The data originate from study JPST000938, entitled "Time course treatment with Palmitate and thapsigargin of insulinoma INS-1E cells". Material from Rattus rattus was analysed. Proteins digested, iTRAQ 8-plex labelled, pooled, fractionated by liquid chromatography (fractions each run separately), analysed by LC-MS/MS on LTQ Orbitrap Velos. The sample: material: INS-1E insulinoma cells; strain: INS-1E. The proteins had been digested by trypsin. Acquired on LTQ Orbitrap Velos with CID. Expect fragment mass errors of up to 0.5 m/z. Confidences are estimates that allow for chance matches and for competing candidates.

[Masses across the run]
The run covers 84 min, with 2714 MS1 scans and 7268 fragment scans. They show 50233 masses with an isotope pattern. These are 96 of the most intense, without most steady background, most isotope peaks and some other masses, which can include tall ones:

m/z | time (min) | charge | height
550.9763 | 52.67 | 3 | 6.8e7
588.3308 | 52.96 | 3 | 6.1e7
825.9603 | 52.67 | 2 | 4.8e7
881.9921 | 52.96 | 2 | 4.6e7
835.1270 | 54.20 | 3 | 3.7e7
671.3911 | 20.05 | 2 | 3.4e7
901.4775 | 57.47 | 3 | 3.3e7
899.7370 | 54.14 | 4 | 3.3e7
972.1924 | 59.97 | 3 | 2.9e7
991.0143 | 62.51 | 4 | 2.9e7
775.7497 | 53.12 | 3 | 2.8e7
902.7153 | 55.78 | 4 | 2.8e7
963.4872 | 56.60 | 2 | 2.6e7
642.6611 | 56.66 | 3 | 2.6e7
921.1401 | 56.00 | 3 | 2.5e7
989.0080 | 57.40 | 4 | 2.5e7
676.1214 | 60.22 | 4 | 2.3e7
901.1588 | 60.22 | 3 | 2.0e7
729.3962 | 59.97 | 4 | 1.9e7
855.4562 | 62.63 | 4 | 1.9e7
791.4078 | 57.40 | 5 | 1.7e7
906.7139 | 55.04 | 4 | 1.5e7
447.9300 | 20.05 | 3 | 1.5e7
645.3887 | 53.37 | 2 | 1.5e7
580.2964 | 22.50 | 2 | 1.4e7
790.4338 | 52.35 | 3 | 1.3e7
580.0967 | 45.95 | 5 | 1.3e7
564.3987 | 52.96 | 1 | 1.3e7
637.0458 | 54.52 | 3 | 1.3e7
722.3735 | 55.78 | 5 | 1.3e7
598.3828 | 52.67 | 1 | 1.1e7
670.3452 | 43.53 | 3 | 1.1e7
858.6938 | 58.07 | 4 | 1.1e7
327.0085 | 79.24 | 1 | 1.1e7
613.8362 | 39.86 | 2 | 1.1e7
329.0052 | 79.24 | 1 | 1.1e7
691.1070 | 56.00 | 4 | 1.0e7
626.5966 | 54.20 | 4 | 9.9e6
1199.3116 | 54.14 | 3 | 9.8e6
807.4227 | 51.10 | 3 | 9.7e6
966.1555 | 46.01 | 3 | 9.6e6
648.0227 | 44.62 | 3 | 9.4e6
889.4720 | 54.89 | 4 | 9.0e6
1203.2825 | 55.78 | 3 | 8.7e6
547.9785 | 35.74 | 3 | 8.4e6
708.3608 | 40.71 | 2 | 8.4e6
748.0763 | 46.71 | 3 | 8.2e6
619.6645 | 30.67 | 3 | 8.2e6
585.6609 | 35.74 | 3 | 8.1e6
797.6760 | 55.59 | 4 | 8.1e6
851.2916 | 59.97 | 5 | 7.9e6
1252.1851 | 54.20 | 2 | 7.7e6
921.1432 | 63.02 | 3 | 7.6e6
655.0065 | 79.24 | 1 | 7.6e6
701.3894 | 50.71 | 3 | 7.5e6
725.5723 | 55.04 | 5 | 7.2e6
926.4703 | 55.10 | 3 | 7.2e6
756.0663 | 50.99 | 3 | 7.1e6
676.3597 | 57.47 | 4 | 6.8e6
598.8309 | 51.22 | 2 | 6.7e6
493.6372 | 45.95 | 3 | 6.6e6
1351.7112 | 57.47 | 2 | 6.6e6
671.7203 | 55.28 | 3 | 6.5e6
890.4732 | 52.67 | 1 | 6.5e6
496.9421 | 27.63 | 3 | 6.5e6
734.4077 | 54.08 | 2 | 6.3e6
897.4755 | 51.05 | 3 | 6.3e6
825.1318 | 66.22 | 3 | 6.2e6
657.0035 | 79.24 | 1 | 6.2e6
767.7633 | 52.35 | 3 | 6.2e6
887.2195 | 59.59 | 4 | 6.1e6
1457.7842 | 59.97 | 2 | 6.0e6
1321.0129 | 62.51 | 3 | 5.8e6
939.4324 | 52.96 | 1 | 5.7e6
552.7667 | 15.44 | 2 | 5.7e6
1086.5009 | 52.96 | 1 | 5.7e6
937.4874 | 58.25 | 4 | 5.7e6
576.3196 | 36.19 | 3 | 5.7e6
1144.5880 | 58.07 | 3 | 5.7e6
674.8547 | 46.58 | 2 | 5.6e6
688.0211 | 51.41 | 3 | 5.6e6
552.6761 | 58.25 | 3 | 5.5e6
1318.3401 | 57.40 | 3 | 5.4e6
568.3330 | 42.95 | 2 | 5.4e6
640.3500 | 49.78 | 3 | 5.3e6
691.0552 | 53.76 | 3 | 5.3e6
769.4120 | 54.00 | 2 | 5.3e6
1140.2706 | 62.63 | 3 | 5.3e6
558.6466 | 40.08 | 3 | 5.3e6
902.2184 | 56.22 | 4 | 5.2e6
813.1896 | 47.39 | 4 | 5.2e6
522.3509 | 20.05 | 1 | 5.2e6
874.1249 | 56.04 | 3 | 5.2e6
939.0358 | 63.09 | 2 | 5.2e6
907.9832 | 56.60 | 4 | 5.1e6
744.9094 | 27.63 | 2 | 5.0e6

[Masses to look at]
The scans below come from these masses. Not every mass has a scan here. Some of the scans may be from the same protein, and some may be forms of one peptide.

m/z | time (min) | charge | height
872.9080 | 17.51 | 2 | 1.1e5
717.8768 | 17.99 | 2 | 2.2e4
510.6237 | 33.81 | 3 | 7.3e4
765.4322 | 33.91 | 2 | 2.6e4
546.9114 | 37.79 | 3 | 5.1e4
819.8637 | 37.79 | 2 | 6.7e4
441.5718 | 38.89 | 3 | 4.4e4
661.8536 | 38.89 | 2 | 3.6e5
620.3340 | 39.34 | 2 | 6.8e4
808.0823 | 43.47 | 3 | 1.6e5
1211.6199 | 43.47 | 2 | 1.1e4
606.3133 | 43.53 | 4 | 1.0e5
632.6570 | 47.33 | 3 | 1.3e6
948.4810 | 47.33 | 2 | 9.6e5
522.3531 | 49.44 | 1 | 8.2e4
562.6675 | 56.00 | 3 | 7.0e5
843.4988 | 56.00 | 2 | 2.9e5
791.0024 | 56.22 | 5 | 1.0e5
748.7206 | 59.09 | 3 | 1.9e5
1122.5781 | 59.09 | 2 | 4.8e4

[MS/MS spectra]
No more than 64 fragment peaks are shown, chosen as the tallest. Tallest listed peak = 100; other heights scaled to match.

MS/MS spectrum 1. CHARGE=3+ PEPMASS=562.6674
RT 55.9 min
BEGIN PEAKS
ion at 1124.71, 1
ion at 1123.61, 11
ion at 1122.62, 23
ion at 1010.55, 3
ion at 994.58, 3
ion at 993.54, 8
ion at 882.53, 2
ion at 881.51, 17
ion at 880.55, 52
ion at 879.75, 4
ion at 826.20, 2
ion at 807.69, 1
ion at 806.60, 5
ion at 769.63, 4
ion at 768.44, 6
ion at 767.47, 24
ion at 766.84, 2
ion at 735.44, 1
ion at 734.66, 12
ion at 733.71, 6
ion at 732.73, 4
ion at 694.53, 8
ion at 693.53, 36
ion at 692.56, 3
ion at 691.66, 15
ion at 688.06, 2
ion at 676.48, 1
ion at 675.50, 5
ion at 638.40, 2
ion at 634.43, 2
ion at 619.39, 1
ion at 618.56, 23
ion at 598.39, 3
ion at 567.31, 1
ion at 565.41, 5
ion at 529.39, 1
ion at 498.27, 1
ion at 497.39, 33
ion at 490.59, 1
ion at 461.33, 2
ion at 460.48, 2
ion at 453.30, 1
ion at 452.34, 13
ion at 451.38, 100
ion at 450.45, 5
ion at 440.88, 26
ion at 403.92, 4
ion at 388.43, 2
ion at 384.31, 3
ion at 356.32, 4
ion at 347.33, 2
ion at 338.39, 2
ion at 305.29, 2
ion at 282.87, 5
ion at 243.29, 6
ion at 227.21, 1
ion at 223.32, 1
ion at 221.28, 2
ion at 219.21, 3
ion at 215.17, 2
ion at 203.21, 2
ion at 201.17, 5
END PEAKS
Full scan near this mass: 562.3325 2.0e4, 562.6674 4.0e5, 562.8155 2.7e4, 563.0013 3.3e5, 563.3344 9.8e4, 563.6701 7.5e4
Labelled peaks: 451.38 (y1) | 282.87 (y2^2) | 693.53 (y3) | 806.60 (y4) | 403.92 (y4^2) | 767.47 (b4) | 384.31 (b4^2) | 880.55 (b5) | 440.88 (b5^2) | 993.54 (b6) | 497.39 (b6^2) | 1122.62 (b7) | 618.56 (b8^2) | 675.50 (y3-H2O) | 676.48 (y3-H2O 13C) | 694.53 (y3 13C) | 768.44 (b4 13C) | 807.69 (y4 13C) | 881.51 (b5 13C) | 994.58 (b6 13C) | 1123.61 (b7 13C)
ID: [iTRAQ8plex]-FDAELLEIK[iTRAQ8plex]
Reliability: secure
Source protein: RWD domain-containing protein 1 (Rwdd1, Q99ND9, Rattus norvegicus)

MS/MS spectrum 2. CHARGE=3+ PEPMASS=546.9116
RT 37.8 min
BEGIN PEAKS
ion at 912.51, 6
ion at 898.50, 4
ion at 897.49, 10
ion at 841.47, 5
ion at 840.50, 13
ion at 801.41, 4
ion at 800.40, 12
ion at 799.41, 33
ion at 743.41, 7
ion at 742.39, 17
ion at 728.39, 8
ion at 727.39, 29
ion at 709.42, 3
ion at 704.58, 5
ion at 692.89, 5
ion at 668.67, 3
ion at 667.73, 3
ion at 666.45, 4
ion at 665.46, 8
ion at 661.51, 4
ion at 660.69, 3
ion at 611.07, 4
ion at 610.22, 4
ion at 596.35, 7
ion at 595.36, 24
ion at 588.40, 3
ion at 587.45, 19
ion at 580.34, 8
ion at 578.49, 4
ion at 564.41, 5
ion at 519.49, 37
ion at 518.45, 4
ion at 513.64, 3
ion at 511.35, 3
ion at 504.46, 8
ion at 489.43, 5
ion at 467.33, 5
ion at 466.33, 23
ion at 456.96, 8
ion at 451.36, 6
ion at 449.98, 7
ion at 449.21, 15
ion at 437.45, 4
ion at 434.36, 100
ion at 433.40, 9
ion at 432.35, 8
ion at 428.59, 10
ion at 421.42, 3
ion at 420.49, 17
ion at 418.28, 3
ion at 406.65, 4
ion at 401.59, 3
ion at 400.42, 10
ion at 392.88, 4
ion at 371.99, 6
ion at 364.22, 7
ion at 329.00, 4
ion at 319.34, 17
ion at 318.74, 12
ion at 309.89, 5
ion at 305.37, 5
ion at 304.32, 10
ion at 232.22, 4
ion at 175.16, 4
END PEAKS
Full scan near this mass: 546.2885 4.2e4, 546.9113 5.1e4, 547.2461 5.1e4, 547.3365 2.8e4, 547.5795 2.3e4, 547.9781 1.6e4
Labelled peaks: 175.16 (y1) | 232.22 (y2) | 319.34 (y3) | 466.33 (y4) | 595.36 (y5) | 742.39 (y6) | 799.41 (y7) | 400.42 (y7^2) | 912.51 (y8) | 456.96 (y8^2) | 580.34 (b2) | 727.39 (b3) | 840.50 (b4) | 897.49 (b5) | 587.45 (b7^2) | 449.21 (b5^2 or y4-NH3) | 467.33 (y4 13C) | 596.35 (y5 13C) | 728.39 (b3 13C) | 743.41 (y6 13C) | 800.40 (y7 13C) | 841.47 (b4 13C) | 898.50 (b5 13C)
ID: [iTRAQ8plex]-DC[Carbamidomethyl]M[Oxidation]LGM[Oxidation]EFSGR
Reliability: secure
Source protein: Fatty acid synthase (Fasn, P12785, Rattus norvegicus)

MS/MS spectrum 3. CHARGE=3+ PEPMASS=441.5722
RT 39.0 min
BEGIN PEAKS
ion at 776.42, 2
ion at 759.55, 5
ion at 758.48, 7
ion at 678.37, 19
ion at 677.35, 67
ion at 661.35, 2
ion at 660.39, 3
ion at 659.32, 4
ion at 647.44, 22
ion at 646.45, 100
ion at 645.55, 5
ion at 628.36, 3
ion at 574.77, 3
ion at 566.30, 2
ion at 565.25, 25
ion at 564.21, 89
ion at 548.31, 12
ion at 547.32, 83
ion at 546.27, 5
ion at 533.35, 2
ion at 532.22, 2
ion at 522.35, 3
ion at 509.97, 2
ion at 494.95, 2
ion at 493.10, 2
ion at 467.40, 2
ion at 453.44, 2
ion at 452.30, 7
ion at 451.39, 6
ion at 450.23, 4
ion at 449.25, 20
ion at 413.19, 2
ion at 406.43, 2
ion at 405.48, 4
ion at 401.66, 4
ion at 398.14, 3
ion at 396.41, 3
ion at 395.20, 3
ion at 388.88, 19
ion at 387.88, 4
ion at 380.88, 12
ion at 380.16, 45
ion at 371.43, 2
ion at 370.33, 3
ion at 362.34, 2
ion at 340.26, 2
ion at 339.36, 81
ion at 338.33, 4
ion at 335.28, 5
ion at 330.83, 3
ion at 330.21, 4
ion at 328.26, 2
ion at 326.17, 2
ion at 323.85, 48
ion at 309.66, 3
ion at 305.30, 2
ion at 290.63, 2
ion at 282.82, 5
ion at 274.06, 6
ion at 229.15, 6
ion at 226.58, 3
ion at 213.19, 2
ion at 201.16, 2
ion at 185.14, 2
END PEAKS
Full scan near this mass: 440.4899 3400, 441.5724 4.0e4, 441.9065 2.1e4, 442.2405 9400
Labelled peaks: 335.28 (y2) | 449.25 (y3) | 564.21 (y4) | 282.82 (y4^2) | 677.35 (y5) | 339.36 (y5^2) | 776.42 (y6) | 388.88 (y6^2) | 547.32 (b2) | 646.45 (b3) | 323.85 (b3^2) | 380.16 (b4^2) | 546.27 (y4-H2O) | 450.23 (y3 13C) | 548.31 (b2 13C) | 565.25 (y4 13C) | 647.44 (b3 13C) | 678.37 (y5 13C)
ID: [iTRAQ8plex]-ELVLDNC[Carbamidomethyl]R
Reliability: secure
Source protein: Acidic leucine-rich nuclear phosphoprotein 32 family member A (Anp32a, P49911, Rattus norvegicus)

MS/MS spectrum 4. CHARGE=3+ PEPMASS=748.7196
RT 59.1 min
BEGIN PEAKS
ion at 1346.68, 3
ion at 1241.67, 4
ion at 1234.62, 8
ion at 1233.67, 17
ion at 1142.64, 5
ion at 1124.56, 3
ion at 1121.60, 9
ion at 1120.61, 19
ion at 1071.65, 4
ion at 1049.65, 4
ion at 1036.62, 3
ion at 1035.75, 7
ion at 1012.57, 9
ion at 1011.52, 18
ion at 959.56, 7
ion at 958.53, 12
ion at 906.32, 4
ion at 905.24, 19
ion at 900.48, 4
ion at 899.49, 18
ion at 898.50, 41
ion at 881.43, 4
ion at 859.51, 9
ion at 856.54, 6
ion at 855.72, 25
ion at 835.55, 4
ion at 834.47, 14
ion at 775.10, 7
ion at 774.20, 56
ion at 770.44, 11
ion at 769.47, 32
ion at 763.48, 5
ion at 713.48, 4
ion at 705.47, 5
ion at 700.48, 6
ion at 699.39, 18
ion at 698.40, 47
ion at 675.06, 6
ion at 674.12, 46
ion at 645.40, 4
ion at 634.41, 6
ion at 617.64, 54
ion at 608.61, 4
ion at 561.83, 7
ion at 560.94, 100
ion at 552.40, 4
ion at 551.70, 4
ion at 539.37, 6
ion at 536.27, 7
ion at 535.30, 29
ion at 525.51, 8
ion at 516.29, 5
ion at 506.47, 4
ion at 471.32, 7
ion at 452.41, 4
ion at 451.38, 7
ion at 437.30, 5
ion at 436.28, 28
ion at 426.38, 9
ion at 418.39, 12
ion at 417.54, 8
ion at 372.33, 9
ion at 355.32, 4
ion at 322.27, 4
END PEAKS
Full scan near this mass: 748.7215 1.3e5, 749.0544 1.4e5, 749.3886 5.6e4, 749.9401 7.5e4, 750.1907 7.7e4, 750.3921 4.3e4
Labelled peaks: 322.27 (y2) | 436.28 (y3) | 535.30 (y4) | 698.40 (y5) | 769.47 (y6) | 898.50 (y7) | 1011.52 (y8) | 506.47 (y8^2) | 1124.56 (y9) | 418.39 (b1) | 634.41 (b3) | 763.48 (b4) | 834.47 (b5) | 1049.65 (b7) | 525.51 (b7^2) | 1120.61 (b8) | 560.94 (b8^2) | 1233.67 (b9) | 617.64 (b9^2) | 1346.68 (b10) | 674.12 (b10^2) | 774.20 (b12^2) | 855.72 (b13^2) | 905.24 (b14^2) | 1035.75 (b16^2) | 881.43 (y7-NH3) | 437.30 (y3 13C) | 536.27 (y4 13C) | 699.39 (y5 13C) | 770.44 (y6 13C) | 835.55 (b5 13C) | 899.49 (y7 13C) | 1012.57 (y8 13C) | 1121.60 (b8 13C) | 1234.62 (b9 13C)
ID: [iTRAQ8plex]-LSEEASQALIEAYVNM[Oxidation]R
Reliability: secure
Source protein: DNA replication licensing factor MCM4 (Mcm4, A6JSR9, Rattus norvegicus)

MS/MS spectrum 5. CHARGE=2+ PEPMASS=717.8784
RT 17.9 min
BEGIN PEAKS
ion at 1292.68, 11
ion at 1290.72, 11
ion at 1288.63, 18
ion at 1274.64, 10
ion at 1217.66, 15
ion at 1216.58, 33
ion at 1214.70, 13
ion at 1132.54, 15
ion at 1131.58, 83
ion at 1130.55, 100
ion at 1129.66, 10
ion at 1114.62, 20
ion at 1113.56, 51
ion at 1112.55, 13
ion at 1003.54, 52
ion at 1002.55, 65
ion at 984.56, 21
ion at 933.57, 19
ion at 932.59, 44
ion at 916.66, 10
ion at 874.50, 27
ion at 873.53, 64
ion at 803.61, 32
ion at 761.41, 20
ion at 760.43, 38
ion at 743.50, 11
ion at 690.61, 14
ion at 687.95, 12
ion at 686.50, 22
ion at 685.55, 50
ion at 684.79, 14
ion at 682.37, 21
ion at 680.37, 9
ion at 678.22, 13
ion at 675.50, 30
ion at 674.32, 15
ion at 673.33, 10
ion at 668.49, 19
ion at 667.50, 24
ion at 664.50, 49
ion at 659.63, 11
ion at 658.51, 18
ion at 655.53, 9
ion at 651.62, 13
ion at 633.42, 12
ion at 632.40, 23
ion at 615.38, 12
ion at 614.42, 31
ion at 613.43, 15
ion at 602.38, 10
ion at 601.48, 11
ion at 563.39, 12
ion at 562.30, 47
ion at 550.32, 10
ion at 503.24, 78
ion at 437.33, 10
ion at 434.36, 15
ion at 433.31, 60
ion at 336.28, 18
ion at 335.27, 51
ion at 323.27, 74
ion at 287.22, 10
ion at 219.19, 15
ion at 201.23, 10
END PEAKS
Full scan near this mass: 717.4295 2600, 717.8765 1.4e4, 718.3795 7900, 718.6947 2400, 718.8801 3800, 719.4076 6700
Labelled peaks: 503.24 (y4) | 632.40 (y5) | 760.43 (y6) | 873.53 (y7) | 437.33 (y7^2) | 1002.55 (y8) | 433.31 (b1) | 562.30 (b2) | 675.50 (b3) | 803.61 (b4) | 932.59 (b5) | 287.22 (y2-NH3) | 984.56 (y8-H2O) | 658.51 (b3-NH3) | 434.36 (b1 13C) | 563.39 (b2 13C) | 633.42 (y5 13C) | 761.41 (y6 13C) | 874.50 (y7 13C) | 933.57 (b5 13C)
ID: [iTRAQ8plex]-QELQEAQER
Reliability: secure
Source protein: Golgin subfamily A member 2 (Golga2, Q62839, Rattus norvegicus)

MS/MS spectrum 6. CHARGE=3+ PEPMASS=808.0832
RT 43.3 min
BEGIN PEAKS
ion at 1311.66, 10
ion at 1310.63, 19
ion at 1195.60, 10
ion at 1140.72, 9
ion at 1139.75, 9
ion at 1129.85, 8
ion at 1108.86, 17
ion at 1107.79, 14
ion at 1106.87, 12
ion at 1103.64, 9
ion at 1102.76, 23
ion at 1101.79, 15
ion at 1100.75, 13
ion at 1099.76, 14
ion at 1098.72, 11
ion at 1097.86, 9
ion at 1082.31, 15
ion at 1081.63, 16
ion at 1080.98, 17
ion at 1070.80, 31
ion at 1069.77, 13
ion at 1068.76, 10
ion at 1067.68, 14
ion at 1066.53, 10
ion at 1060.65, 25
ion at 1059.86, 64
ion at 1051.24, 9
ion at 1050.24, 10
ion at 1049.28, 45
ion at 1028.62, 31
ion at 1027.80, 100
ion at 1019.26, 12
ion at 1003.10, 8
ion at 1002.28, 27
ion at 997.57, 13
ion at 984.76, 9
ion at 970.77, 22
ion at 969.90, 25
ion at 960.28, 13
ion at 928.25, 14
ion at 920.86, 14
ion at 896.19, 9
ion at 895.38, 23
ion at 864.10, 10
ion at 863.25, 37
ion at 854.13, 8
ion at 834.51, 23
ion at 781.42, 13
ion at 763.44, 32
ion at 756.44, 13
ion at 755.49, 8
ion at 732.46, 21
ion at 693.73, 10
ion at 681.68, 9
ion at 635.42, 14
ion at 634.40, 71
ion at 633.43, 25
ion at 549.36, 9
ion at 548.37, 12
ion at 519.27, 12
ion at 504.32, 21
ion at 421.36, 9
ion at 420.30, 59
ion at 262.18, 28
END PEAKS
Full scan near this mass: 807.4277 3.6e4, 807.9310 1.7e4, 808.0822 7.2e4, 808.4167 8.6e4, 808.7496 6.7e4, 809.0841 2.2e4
Labelled peaks: 262.18 (y2) | 504.32 (y4) | 633.43 (y5) | 732.46 (y6) | 1002.28 (y14^2) | 420.30 (b1) | 519.27 (b2) | 634.40 (b3) | 763.44 (b4) | 834.51 (b5) | 997.57 (b6) | 960.28 (b11^2) | 1080.98 (b13^2) | 895.38 (b10^2 or y12^2) | 421.36 (b1 13C) | 635.42 (b3 13C)
ID: [iTRAQ8plex]-DVDEAYM[Oxidation]NK[iTRAQ8plex]VELESR
Reliability: secure
Source protein: Keratin, type II cytoskeletal 8 (Krt8, Q10758, Rattus norvegicus) (or a close relative)

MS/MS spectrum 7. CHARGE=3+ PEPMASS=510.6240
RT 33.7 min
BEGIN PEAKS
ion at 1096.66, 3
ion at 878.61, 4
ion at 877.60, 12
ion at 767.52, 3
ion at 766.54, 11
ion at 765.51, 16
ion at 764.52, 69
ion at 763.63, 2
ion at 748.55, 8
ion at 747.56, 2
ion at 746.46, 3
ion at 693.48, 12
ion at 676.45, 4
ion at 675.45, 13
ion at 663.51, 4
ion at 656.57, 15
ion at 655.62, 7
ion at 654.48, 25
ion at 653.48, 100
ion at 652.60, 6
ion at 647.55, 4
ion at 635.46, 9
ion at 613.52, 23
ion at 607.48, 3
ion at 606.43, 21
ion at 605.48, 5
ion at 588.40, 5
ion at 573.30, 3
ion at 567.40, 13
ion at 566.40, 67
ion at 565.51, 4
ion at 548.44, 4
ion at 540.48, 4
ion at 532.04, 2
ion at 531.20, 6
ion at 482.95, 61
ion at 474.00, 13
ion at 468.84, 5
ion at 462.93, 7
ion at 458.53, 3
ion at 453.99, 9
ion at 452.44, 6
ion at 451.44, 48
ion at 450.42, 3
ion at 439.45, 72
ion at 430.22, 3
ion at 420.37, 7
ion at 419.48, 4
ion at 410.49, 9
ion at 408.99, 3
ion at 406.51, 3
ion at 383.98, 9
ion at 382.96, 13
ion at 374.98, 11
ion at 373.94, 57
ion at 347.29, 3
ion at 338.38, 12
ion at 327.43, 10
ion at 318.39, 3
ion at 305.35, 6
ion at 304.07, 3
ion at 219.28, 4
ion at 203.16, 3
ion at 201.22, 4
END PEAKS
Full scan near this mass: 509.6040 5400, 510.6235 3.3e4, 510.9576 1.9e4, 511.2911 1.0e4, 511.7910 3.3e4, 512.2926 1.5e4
Labelled peaks: 451.44 (y1) | 566.40 (y2) | 653.48 (y3) | 327.43 (y3^2) | 419.48 (y5^2) | 462.93 (y6^2) | 420.37 (b1) | 606.43 (b3) | 693.48 (b4) | 347.29 (b4^2) | 764.52 (b5) | 382.96 (b5^2) | 877.60 (b6) | 439.45 (b6^2) | 482.95 (b7^2) | 540.48 (b8^2) | 548.44 (y2-H2O) | 635.46 (y3-H2O) | 748.55 (y4-H2O) | 410.49 (y5-H2O^2) | 453.99 (y6-H2O^2) | 588.40 (b3-H2O) | 675.45 (b4-H2O) | 338.38 (b4-H2O^2) | 746.46 (b5-H2O) | 373.94 (b5-H2O^2) | 474.00 (b7-H2O^2) | 452.44 (y1 13C) | 567.40 (y2 13C) | 607.48 (b3 13C) | 654.48 (y3 13C) | 676.45 (b4-H2O 13C) | 765.51 (b5 13C) | 878.61 (b6 13C)
ID: [iTRAQ8plex]-DSVSALSDK[iTRAQ8plex]
Reliability: secure
Source protein: Motile sperm domain-containing protein 2 (Mospd2, A0A0G2K8D1, Rattus norvegicus)

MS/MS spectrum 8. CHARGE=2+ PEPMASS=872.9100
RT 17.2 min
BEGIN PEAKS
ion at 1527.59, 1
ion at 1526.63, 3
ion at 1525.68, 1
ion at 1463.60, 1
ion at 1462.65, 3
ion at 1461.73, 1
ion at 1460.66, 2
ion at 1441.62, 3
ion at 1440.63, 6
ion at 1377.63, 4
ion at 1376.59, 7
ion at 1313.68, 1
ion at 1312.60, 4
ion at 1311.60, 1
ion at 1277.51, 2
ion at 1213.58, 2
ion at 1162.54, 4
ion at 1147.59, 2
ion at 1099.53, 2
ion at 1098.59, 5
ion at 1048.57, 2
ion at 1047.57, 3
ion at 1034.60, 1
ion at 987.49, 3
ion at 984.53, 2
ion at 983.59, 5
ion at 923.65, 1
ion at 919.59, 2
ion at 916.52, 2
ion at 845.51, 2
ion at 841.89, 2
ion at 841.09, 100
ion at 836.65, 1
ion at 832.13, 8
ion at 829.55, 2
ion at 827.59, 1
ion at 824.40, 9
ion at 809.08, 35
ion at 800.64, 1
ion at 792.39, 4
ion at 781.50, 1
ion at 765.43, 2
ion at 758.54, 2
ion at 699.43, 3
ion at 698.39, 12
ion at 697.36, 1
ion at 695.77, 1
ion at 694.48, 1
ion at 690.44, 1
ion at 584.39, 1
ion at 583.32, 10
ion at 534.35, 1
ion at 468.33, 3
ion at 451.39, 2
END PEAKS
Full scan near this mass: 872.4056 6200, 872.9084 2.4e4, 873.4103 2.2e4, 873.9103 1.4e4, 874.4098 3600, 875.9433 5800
Labelled peaks: 451.39 (y1) | 758.54 (y3) | 829.55 (y4) | 1047.57 (y6) | 1162.54 (y7) | 468.33 (b1) | 583.32 (b2) | 698.39 (b3) | 845.51 (b4) | 987.49 (b6) | 584.39 (b2 13C) | 699.43 (b3 13C) | 1048.57 (y6 13C)
ID: [iTRAQ8plex]-YDDM[Oxidation]AAC[Carbamidomethyl]M[Oxidation]K[iTRAQ8plex]
Reliability: probable
Source protein: 14-3-3 protein zeta/delta (Ywhaz, P63102, Rattus norvegicus)

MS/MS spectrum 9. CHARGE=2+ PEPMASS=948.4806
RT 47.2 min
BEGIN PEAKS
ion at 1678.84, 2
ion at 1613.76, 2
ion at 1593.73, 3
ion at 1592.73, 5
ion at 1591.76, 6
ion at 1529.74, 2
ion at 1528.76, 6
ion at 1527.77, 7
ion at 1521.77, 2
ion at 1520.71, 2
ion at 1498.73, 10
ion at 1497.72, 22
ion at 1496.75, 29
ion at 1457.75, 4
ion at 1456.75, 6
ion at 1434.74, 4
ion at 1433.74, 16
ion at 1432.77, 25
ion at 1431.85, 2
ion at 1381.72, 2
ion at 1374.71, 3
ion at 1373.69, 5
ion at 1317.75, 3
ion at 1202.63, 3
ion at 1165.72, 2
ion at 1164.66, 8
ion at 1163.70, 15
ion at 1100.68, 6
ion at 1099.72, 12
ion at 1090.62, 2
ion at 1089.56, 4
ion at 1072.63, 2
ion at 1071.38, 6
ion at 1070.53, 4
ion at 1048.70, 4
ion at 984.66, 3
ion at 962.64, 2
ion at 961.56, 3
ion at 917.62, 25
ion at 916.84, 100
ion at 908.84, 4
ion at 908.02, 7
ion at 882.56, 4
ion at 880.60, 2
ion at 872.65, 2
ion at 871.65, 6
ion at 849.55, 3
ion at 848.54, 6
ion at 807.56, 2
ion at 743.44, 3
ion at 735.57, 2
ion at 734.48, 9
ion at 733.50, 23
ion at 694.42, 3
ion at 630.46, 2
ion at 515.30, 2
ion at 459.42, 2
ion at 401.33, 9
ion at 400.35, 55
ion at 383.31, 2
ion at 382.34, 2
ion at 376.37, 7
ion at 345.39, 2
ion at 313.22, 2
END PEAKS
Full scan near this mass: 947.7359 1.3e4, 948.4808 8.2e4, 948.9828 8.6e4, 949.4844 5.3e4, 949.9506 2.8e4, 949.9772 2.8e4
Labelled peaks: 400.35 (y3) | 515.30 (y4) | 733.50 (y6) | 848.54 (y7) | 961.56 (y8) | 1089.56 (y9) | 1202.63 (y10) | 1373.69 (y12) | 1520.71 (y13) | 376.37 (b1) | 694.42 (b4) | 807.56 (b5) | 1048.70 (b7) | 1163.70 (b8) | 1381.72 (b10) | 1496.75 (b11) | 382.34 (y3-H2O) | 383.31 (y3-NH3) | 401.33 (y3 13C) | 734.48 (y6 13C) | 849.55 (y7 13C) | 962.64 (y8 13C) | 1090.62 (y9 13C) | 1164.66 (b8 13C) | 1374.71 (y12 13C) | 1497.72 (b11 13C) | 1521.77 (y13 13C)
ID: [iTRAQ8plex]-AM[Oxidation]GNLQIDFADPQR
Reliability: secure
Source protein: Guanine nucleotide-binding protein G(i) subunit alpha-2 (Gnai2, P04897, Rattus norvegicus)

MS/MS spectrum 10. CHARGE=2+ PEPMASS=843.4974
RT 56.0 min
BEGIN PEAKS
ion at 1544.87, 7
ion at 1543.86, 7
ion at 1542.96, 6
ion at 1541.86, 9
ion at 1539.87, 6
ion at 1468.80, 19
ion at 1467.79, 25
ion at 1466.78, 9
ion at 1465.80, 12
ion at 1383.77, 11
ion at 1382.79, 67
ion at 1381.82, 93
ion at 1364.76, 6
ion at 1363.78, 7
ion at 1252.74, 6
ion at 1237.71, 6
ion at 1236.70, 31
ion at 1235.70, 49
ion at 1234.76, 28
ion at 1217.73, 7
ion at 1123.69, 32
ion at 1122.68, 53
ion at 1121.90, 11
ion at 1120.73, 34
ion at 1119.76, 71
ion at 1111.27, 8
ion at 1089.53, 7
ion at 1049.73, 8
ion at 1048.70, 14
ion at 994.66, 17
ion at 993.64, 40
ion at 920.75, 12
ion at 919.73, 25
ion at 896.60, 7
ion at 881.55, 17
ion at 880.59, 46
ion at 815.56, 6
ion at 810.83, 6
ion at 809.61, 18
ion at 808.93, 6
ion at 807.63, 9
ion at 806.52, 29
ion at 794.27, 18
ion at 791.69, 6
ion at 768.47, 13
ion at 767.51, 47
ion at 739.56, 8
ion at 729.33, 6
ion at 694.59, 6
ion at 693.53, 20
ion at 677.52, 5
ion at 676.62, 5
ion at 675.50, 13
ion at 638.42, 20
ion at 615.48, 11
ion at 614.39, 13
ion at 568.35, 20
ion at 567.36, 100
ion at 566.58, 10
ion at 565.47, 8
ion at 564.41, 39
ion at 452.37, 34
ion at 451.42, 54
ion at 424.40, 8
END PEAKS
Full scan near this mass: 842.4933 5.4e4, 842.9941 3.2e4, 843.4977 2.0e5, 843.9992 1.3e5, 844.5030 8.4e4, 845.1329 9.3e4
Same neutral mass as scan 1, in a different charge state and at about the same time. The peaks in common include scan 1's b4, b5, b6, b7, y1, y3 and y4.
Labelled peaks: 451.42 (y1) | 564.41 (y2) | 693.53 (y3) | 806.52 (y4) | 919.73 (y5) | 1048.70 (y6) | 1119.76 (y7) | 1234.76 (y8) | 567.36 (b2) | 638.42 (b3) | 767.51 (b4) | 880.59 (b5) | 993.64 (b6) | 1122.68 (b7) | 1235.70 (b8) | 675.50 (y3-H2O) | 424.40 (a1) | 739.56 (a4) | 565.47 (y2 13C) | 568.35 (b2 13C) | 676.62 (y3-H2O 13C) | 694.59 (y3 13C) | 768.47 (b4 13C) | 807.63 (y4 13C) | 881.55 (b5 13C) | 920.75 (y5 13C) | 994.66 (b6 13C) | 1049.73 (y6 13C) | 1120.73 (y7 13C) | 1123.69 (b7 13C) | 1236.70 (b8 13C)
ID: [iTRAQ8plex]-FDAELLEIK[iTRAQ8plex]
Reliability: secure
Source protein: RWD domain-containing protein 1 (Rwdd1, Q99ND9, Rattus norvegicus)

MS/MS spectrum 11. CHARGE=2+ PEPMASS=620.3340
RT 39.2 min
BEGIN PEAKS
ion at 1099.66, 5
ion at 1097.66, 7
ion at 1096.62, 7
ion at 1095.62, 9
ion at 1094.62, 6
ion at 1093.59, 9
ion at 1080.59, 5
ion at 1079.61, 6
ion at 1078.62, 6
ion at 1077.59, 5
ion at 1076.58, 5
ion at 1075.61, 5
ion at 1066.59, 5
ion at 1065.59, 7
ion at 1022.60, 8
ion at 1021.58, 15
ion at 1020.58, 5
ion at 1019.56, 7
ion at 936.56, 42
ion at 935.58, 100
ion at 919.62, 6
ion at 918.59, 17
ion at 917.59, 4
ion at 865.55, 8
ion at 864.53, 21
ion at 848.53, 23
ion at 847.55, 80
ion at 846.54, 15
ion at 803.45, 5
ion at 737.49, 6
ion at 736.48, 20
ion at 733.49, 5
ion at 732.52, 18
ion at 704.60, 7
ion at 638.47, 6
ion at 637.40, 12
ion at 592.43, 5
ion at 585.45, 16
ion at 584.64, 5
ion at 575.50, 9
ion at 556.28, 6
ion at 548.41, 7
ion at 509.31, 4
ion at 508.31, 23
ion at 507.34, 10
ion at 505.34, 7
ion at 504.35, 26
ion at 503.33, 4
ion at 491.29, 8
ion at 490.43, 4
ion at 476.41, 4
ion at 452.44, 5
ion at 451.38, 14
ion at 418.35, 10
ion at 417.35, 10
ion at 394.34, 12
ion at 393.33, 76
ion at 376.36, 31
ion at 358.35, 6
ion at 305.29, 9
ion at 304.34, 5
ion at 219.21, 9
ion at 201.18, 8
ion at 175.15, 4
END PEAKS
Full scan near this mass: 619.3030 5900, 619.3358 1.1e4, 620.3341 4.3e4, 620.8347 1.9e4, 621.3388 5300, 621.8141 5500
Labelled peaks: 175.15 (y1) | 393.33 (y3) | 508.31 (y4) | 637.40 (y5) | 736.48 (y6) | 864.53 (y7) | 376.36 (b1) | 504.35 (b2) | 732.52 (b4) | 847.55 (b5) | 918.59 (b6) | 1065.59 (b7) | 304.34 (y2-H2O) | 305.29 (y2-NH3) | 490.43 (y4-H2O) | 491.29 (y4-NH3) | 846.54 (y7-H2O) | 585.45 (b3-H2O) | 476.41 (a2) | 575.50 (a3) | 704.60 (a4) | 394.34 (y3 13C) | 505.34 (b2 13C) | 509.31 (y4 13C) | 638.47 (y5 13C) | 733.49 (b4 13C) | 737.49 (y6 13C) | 848.53 (b5 13C) | 865.55 (y7 13C) | 919.62 (b6 13C) | 1066.59 (b7 13C)
ID: [iTRAQ8plex]-AQVEDAFR
Reliability: secure
Source protein: Fatty acid synthase (Fasn, P12785, Rattus norvegicus)

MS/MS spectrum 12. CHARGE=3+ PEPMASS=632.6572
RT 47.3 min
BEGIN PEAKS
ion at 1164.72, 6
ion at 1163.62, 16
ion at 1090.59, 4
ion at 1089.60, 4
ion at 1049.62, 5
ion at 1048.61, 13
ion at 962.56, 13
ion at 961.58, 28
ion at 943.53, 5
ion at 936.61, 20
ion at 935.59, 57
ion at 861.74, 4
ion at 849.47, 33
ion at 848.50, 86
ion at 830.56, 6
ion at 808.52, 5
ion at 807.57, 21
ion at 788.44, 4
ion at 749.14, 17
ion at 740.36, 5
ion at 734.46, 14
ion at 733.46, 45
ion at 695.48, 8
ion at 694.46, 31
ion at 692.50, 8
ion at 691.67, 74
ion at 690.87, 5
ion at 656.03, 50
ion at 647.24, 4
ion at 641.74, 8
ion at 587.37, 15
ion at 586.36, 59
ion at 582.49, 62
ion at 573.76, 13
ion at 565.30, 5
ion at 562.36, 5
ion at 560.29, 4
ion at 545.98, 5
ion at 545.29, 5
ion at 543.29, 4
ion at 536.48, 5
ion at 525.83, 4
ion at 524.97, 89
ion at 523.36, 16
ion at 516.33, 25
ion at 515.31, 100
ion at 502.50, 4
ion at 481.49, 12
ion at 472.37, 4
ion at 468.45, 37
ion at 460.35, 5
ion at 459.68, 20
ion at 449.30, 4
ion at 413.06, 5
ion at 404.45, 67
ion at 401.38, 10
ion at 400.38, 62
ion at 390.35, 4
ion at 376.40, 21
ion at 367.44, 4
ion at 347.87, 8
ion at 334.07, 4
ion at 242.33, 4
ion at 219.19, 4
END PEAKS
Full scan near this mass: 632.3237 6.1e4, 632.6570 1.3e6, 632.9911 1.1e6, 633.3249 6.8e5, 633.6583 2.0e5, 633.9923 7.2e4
Same neutral mass as scan 9, at another charge and at about the same time. The peaks in common include that scan's b7, b8, y3, y4, y6, y7, y8 and y9.
Labelled peaks: 400.38 (y3) | 515.31 (y4) | 586.36 (y5) | 733.46 (y6) | 367.44 (y6^2) | 848.50 (y7) | 961.58 (y8) | 481.49 (y8^2) | 1089.60 (y9) | 545.29 (y9^2) | 376.40 (b1) | 523.36 (b2) | 694.46 (b4) | 347.87 (b4^2) | 807.57 (b5) | 404.45 (b5^2) | 935.59 (b6) | 468.45 (b6^2) | 1048.61 (b7) | 524.97 (b7^2) | 1163.62 (b8) | 582.49 (b8^2) | 656.03 (b9^2) | 691.67 (b10^2) | 749.14 (b11^2) | 861.74 (b13^2) | 943.53 (y8-H2O) | 472.37 (y8-H2O^2) | 536.48 (y9-H2O^2) | 562.36 (b3-H2O) | 401.38 (y3 13C) | 516.33 (y4 13C) | 587.37 (y5 13C) | 695.48 (b4 13C) | 734.46 (y6 13C) | 808.52 (b5 13C) | 849.47 (y7 13C) | 936.61 (b6 13C) | 962.56 (y8 13C) | 1049.62 (b7 13C) | 1090.59 (y9 13C) | 1164.72 (b8 13C)
ID: [iTRAQ8plex]-AM[Oxidation]GNLQIDFADPQR
Reliability: secure
Source protein: Guanine nucleotide-binding protein G(i) subunit alpha-2 (Gnai2, P04897, Rattus norvegicus)

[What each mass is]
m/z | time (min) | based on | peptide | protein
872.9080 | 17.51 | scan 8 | [iTRAQ8plex]-YDDM[Oxidation]AAC[Carbamidomethyl]M[Oxidation]K[iTRAQ8plex] | Ywhaz
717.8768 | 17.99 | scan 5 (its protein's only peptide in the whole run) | [iTRAQ8plex]-QELQEAQER | Golga2 (rests on one peptide)
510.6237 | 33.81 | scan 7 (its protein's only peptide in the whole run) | [iTRAQ8plex]-DSVSALSDK[iTRAQ8plex] | Mospd2 (rests on one peptide)
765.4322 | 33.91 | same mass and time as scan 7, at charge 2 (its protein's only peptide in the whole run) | [iTRAQ8plex]-DSVSALSDK[iTRAQ8plex] | Mospd2 (rests on one peptide)
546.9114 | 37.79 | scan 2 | [iTRAQ8plex]-DC[Carbamidomethyl]M[Oxidation]LGM[Oxidation]EFSGR | Fasn
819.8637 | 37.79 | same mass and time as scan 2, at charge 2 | [iTRAQ8plex]-DC[Carbamidomethyl]M[Oxidation]LGM[Oxidation]EFSGR | Fasn
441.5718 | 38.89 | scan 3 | [iTRAQ8plex]-ELVLDNC[Carbamidomethyl]R | Anp32a
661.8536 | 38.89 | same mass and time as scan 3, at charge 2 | [iTRAQ8plex]-ELVLDNC[Carbamidomethyl]R | Anp32a
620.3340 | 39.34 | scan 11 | [iTRAQ8plex]-AQVEDAFR | Fasn
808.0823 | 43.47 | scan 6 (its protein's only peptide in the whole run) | [iTRAQ8plex]-DVDEAYM[Oxidation]NK[iTRAQ8plex]VELESR | Krt8 (or a close relative) (rests on one peptide)
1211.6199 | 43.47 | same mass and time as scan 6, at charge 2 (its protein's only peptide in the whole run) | [iTRAQ8plex]-DVDEAYM[Oxidation]NK[iTRAQ8plex]VELESR | Krt8 (or a close relative) (rests on one peptide)
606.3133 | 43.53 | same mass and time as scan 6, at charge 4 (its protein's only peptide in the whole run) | [iTRAQ8plex]-DVDEAYM[Oxidation]NK[iTRAQ8plex]VELESR | Krt8 (or a close relative) (rests on one peptide)
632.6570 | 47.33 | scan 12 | [iTRAQ8plex]-AM[Oxidation]GNLQIDFADPQR | Gnai2
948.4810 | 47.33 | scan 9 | [iTRAQ8plex]-AM[Oxidation]GNLQIDFADPQR | Gnai2
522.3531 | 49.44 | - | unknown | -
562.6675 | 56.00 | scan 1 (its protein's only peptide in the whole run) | [iTRAQ8plex]-FDAELLEIK[iTRAQ8plex] | Rwdd1 (rests on one peptide)
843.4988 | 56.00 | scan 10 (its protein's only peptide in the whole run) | [iTRAQ8plex]-FDAELLEIK[iTRAQ8plex] | Rwdd1 (rests on one peptide)
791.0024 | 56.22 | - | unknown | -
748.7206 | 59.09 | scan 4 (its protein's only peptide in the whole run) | [iTRAQ8plex]-LSEEASQALIEAYVNM[Oxidation]R | Mcm4 (rests on one peptide)
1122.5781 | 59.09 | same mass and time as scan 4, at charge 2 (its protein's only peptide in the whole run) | [iTRAQ8plex]-LSEEASQALIEAYVNM[Oxidation]R | Mcm4 (rests on one peptide)

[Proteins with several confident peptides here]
- Scans 2 and 11: 2 peptides of Fatty acid synthase (Fasn, P12785, Rattus norvegicus). These scans cover residues 1590-1600 and 1828-1835 of its 2505 residues.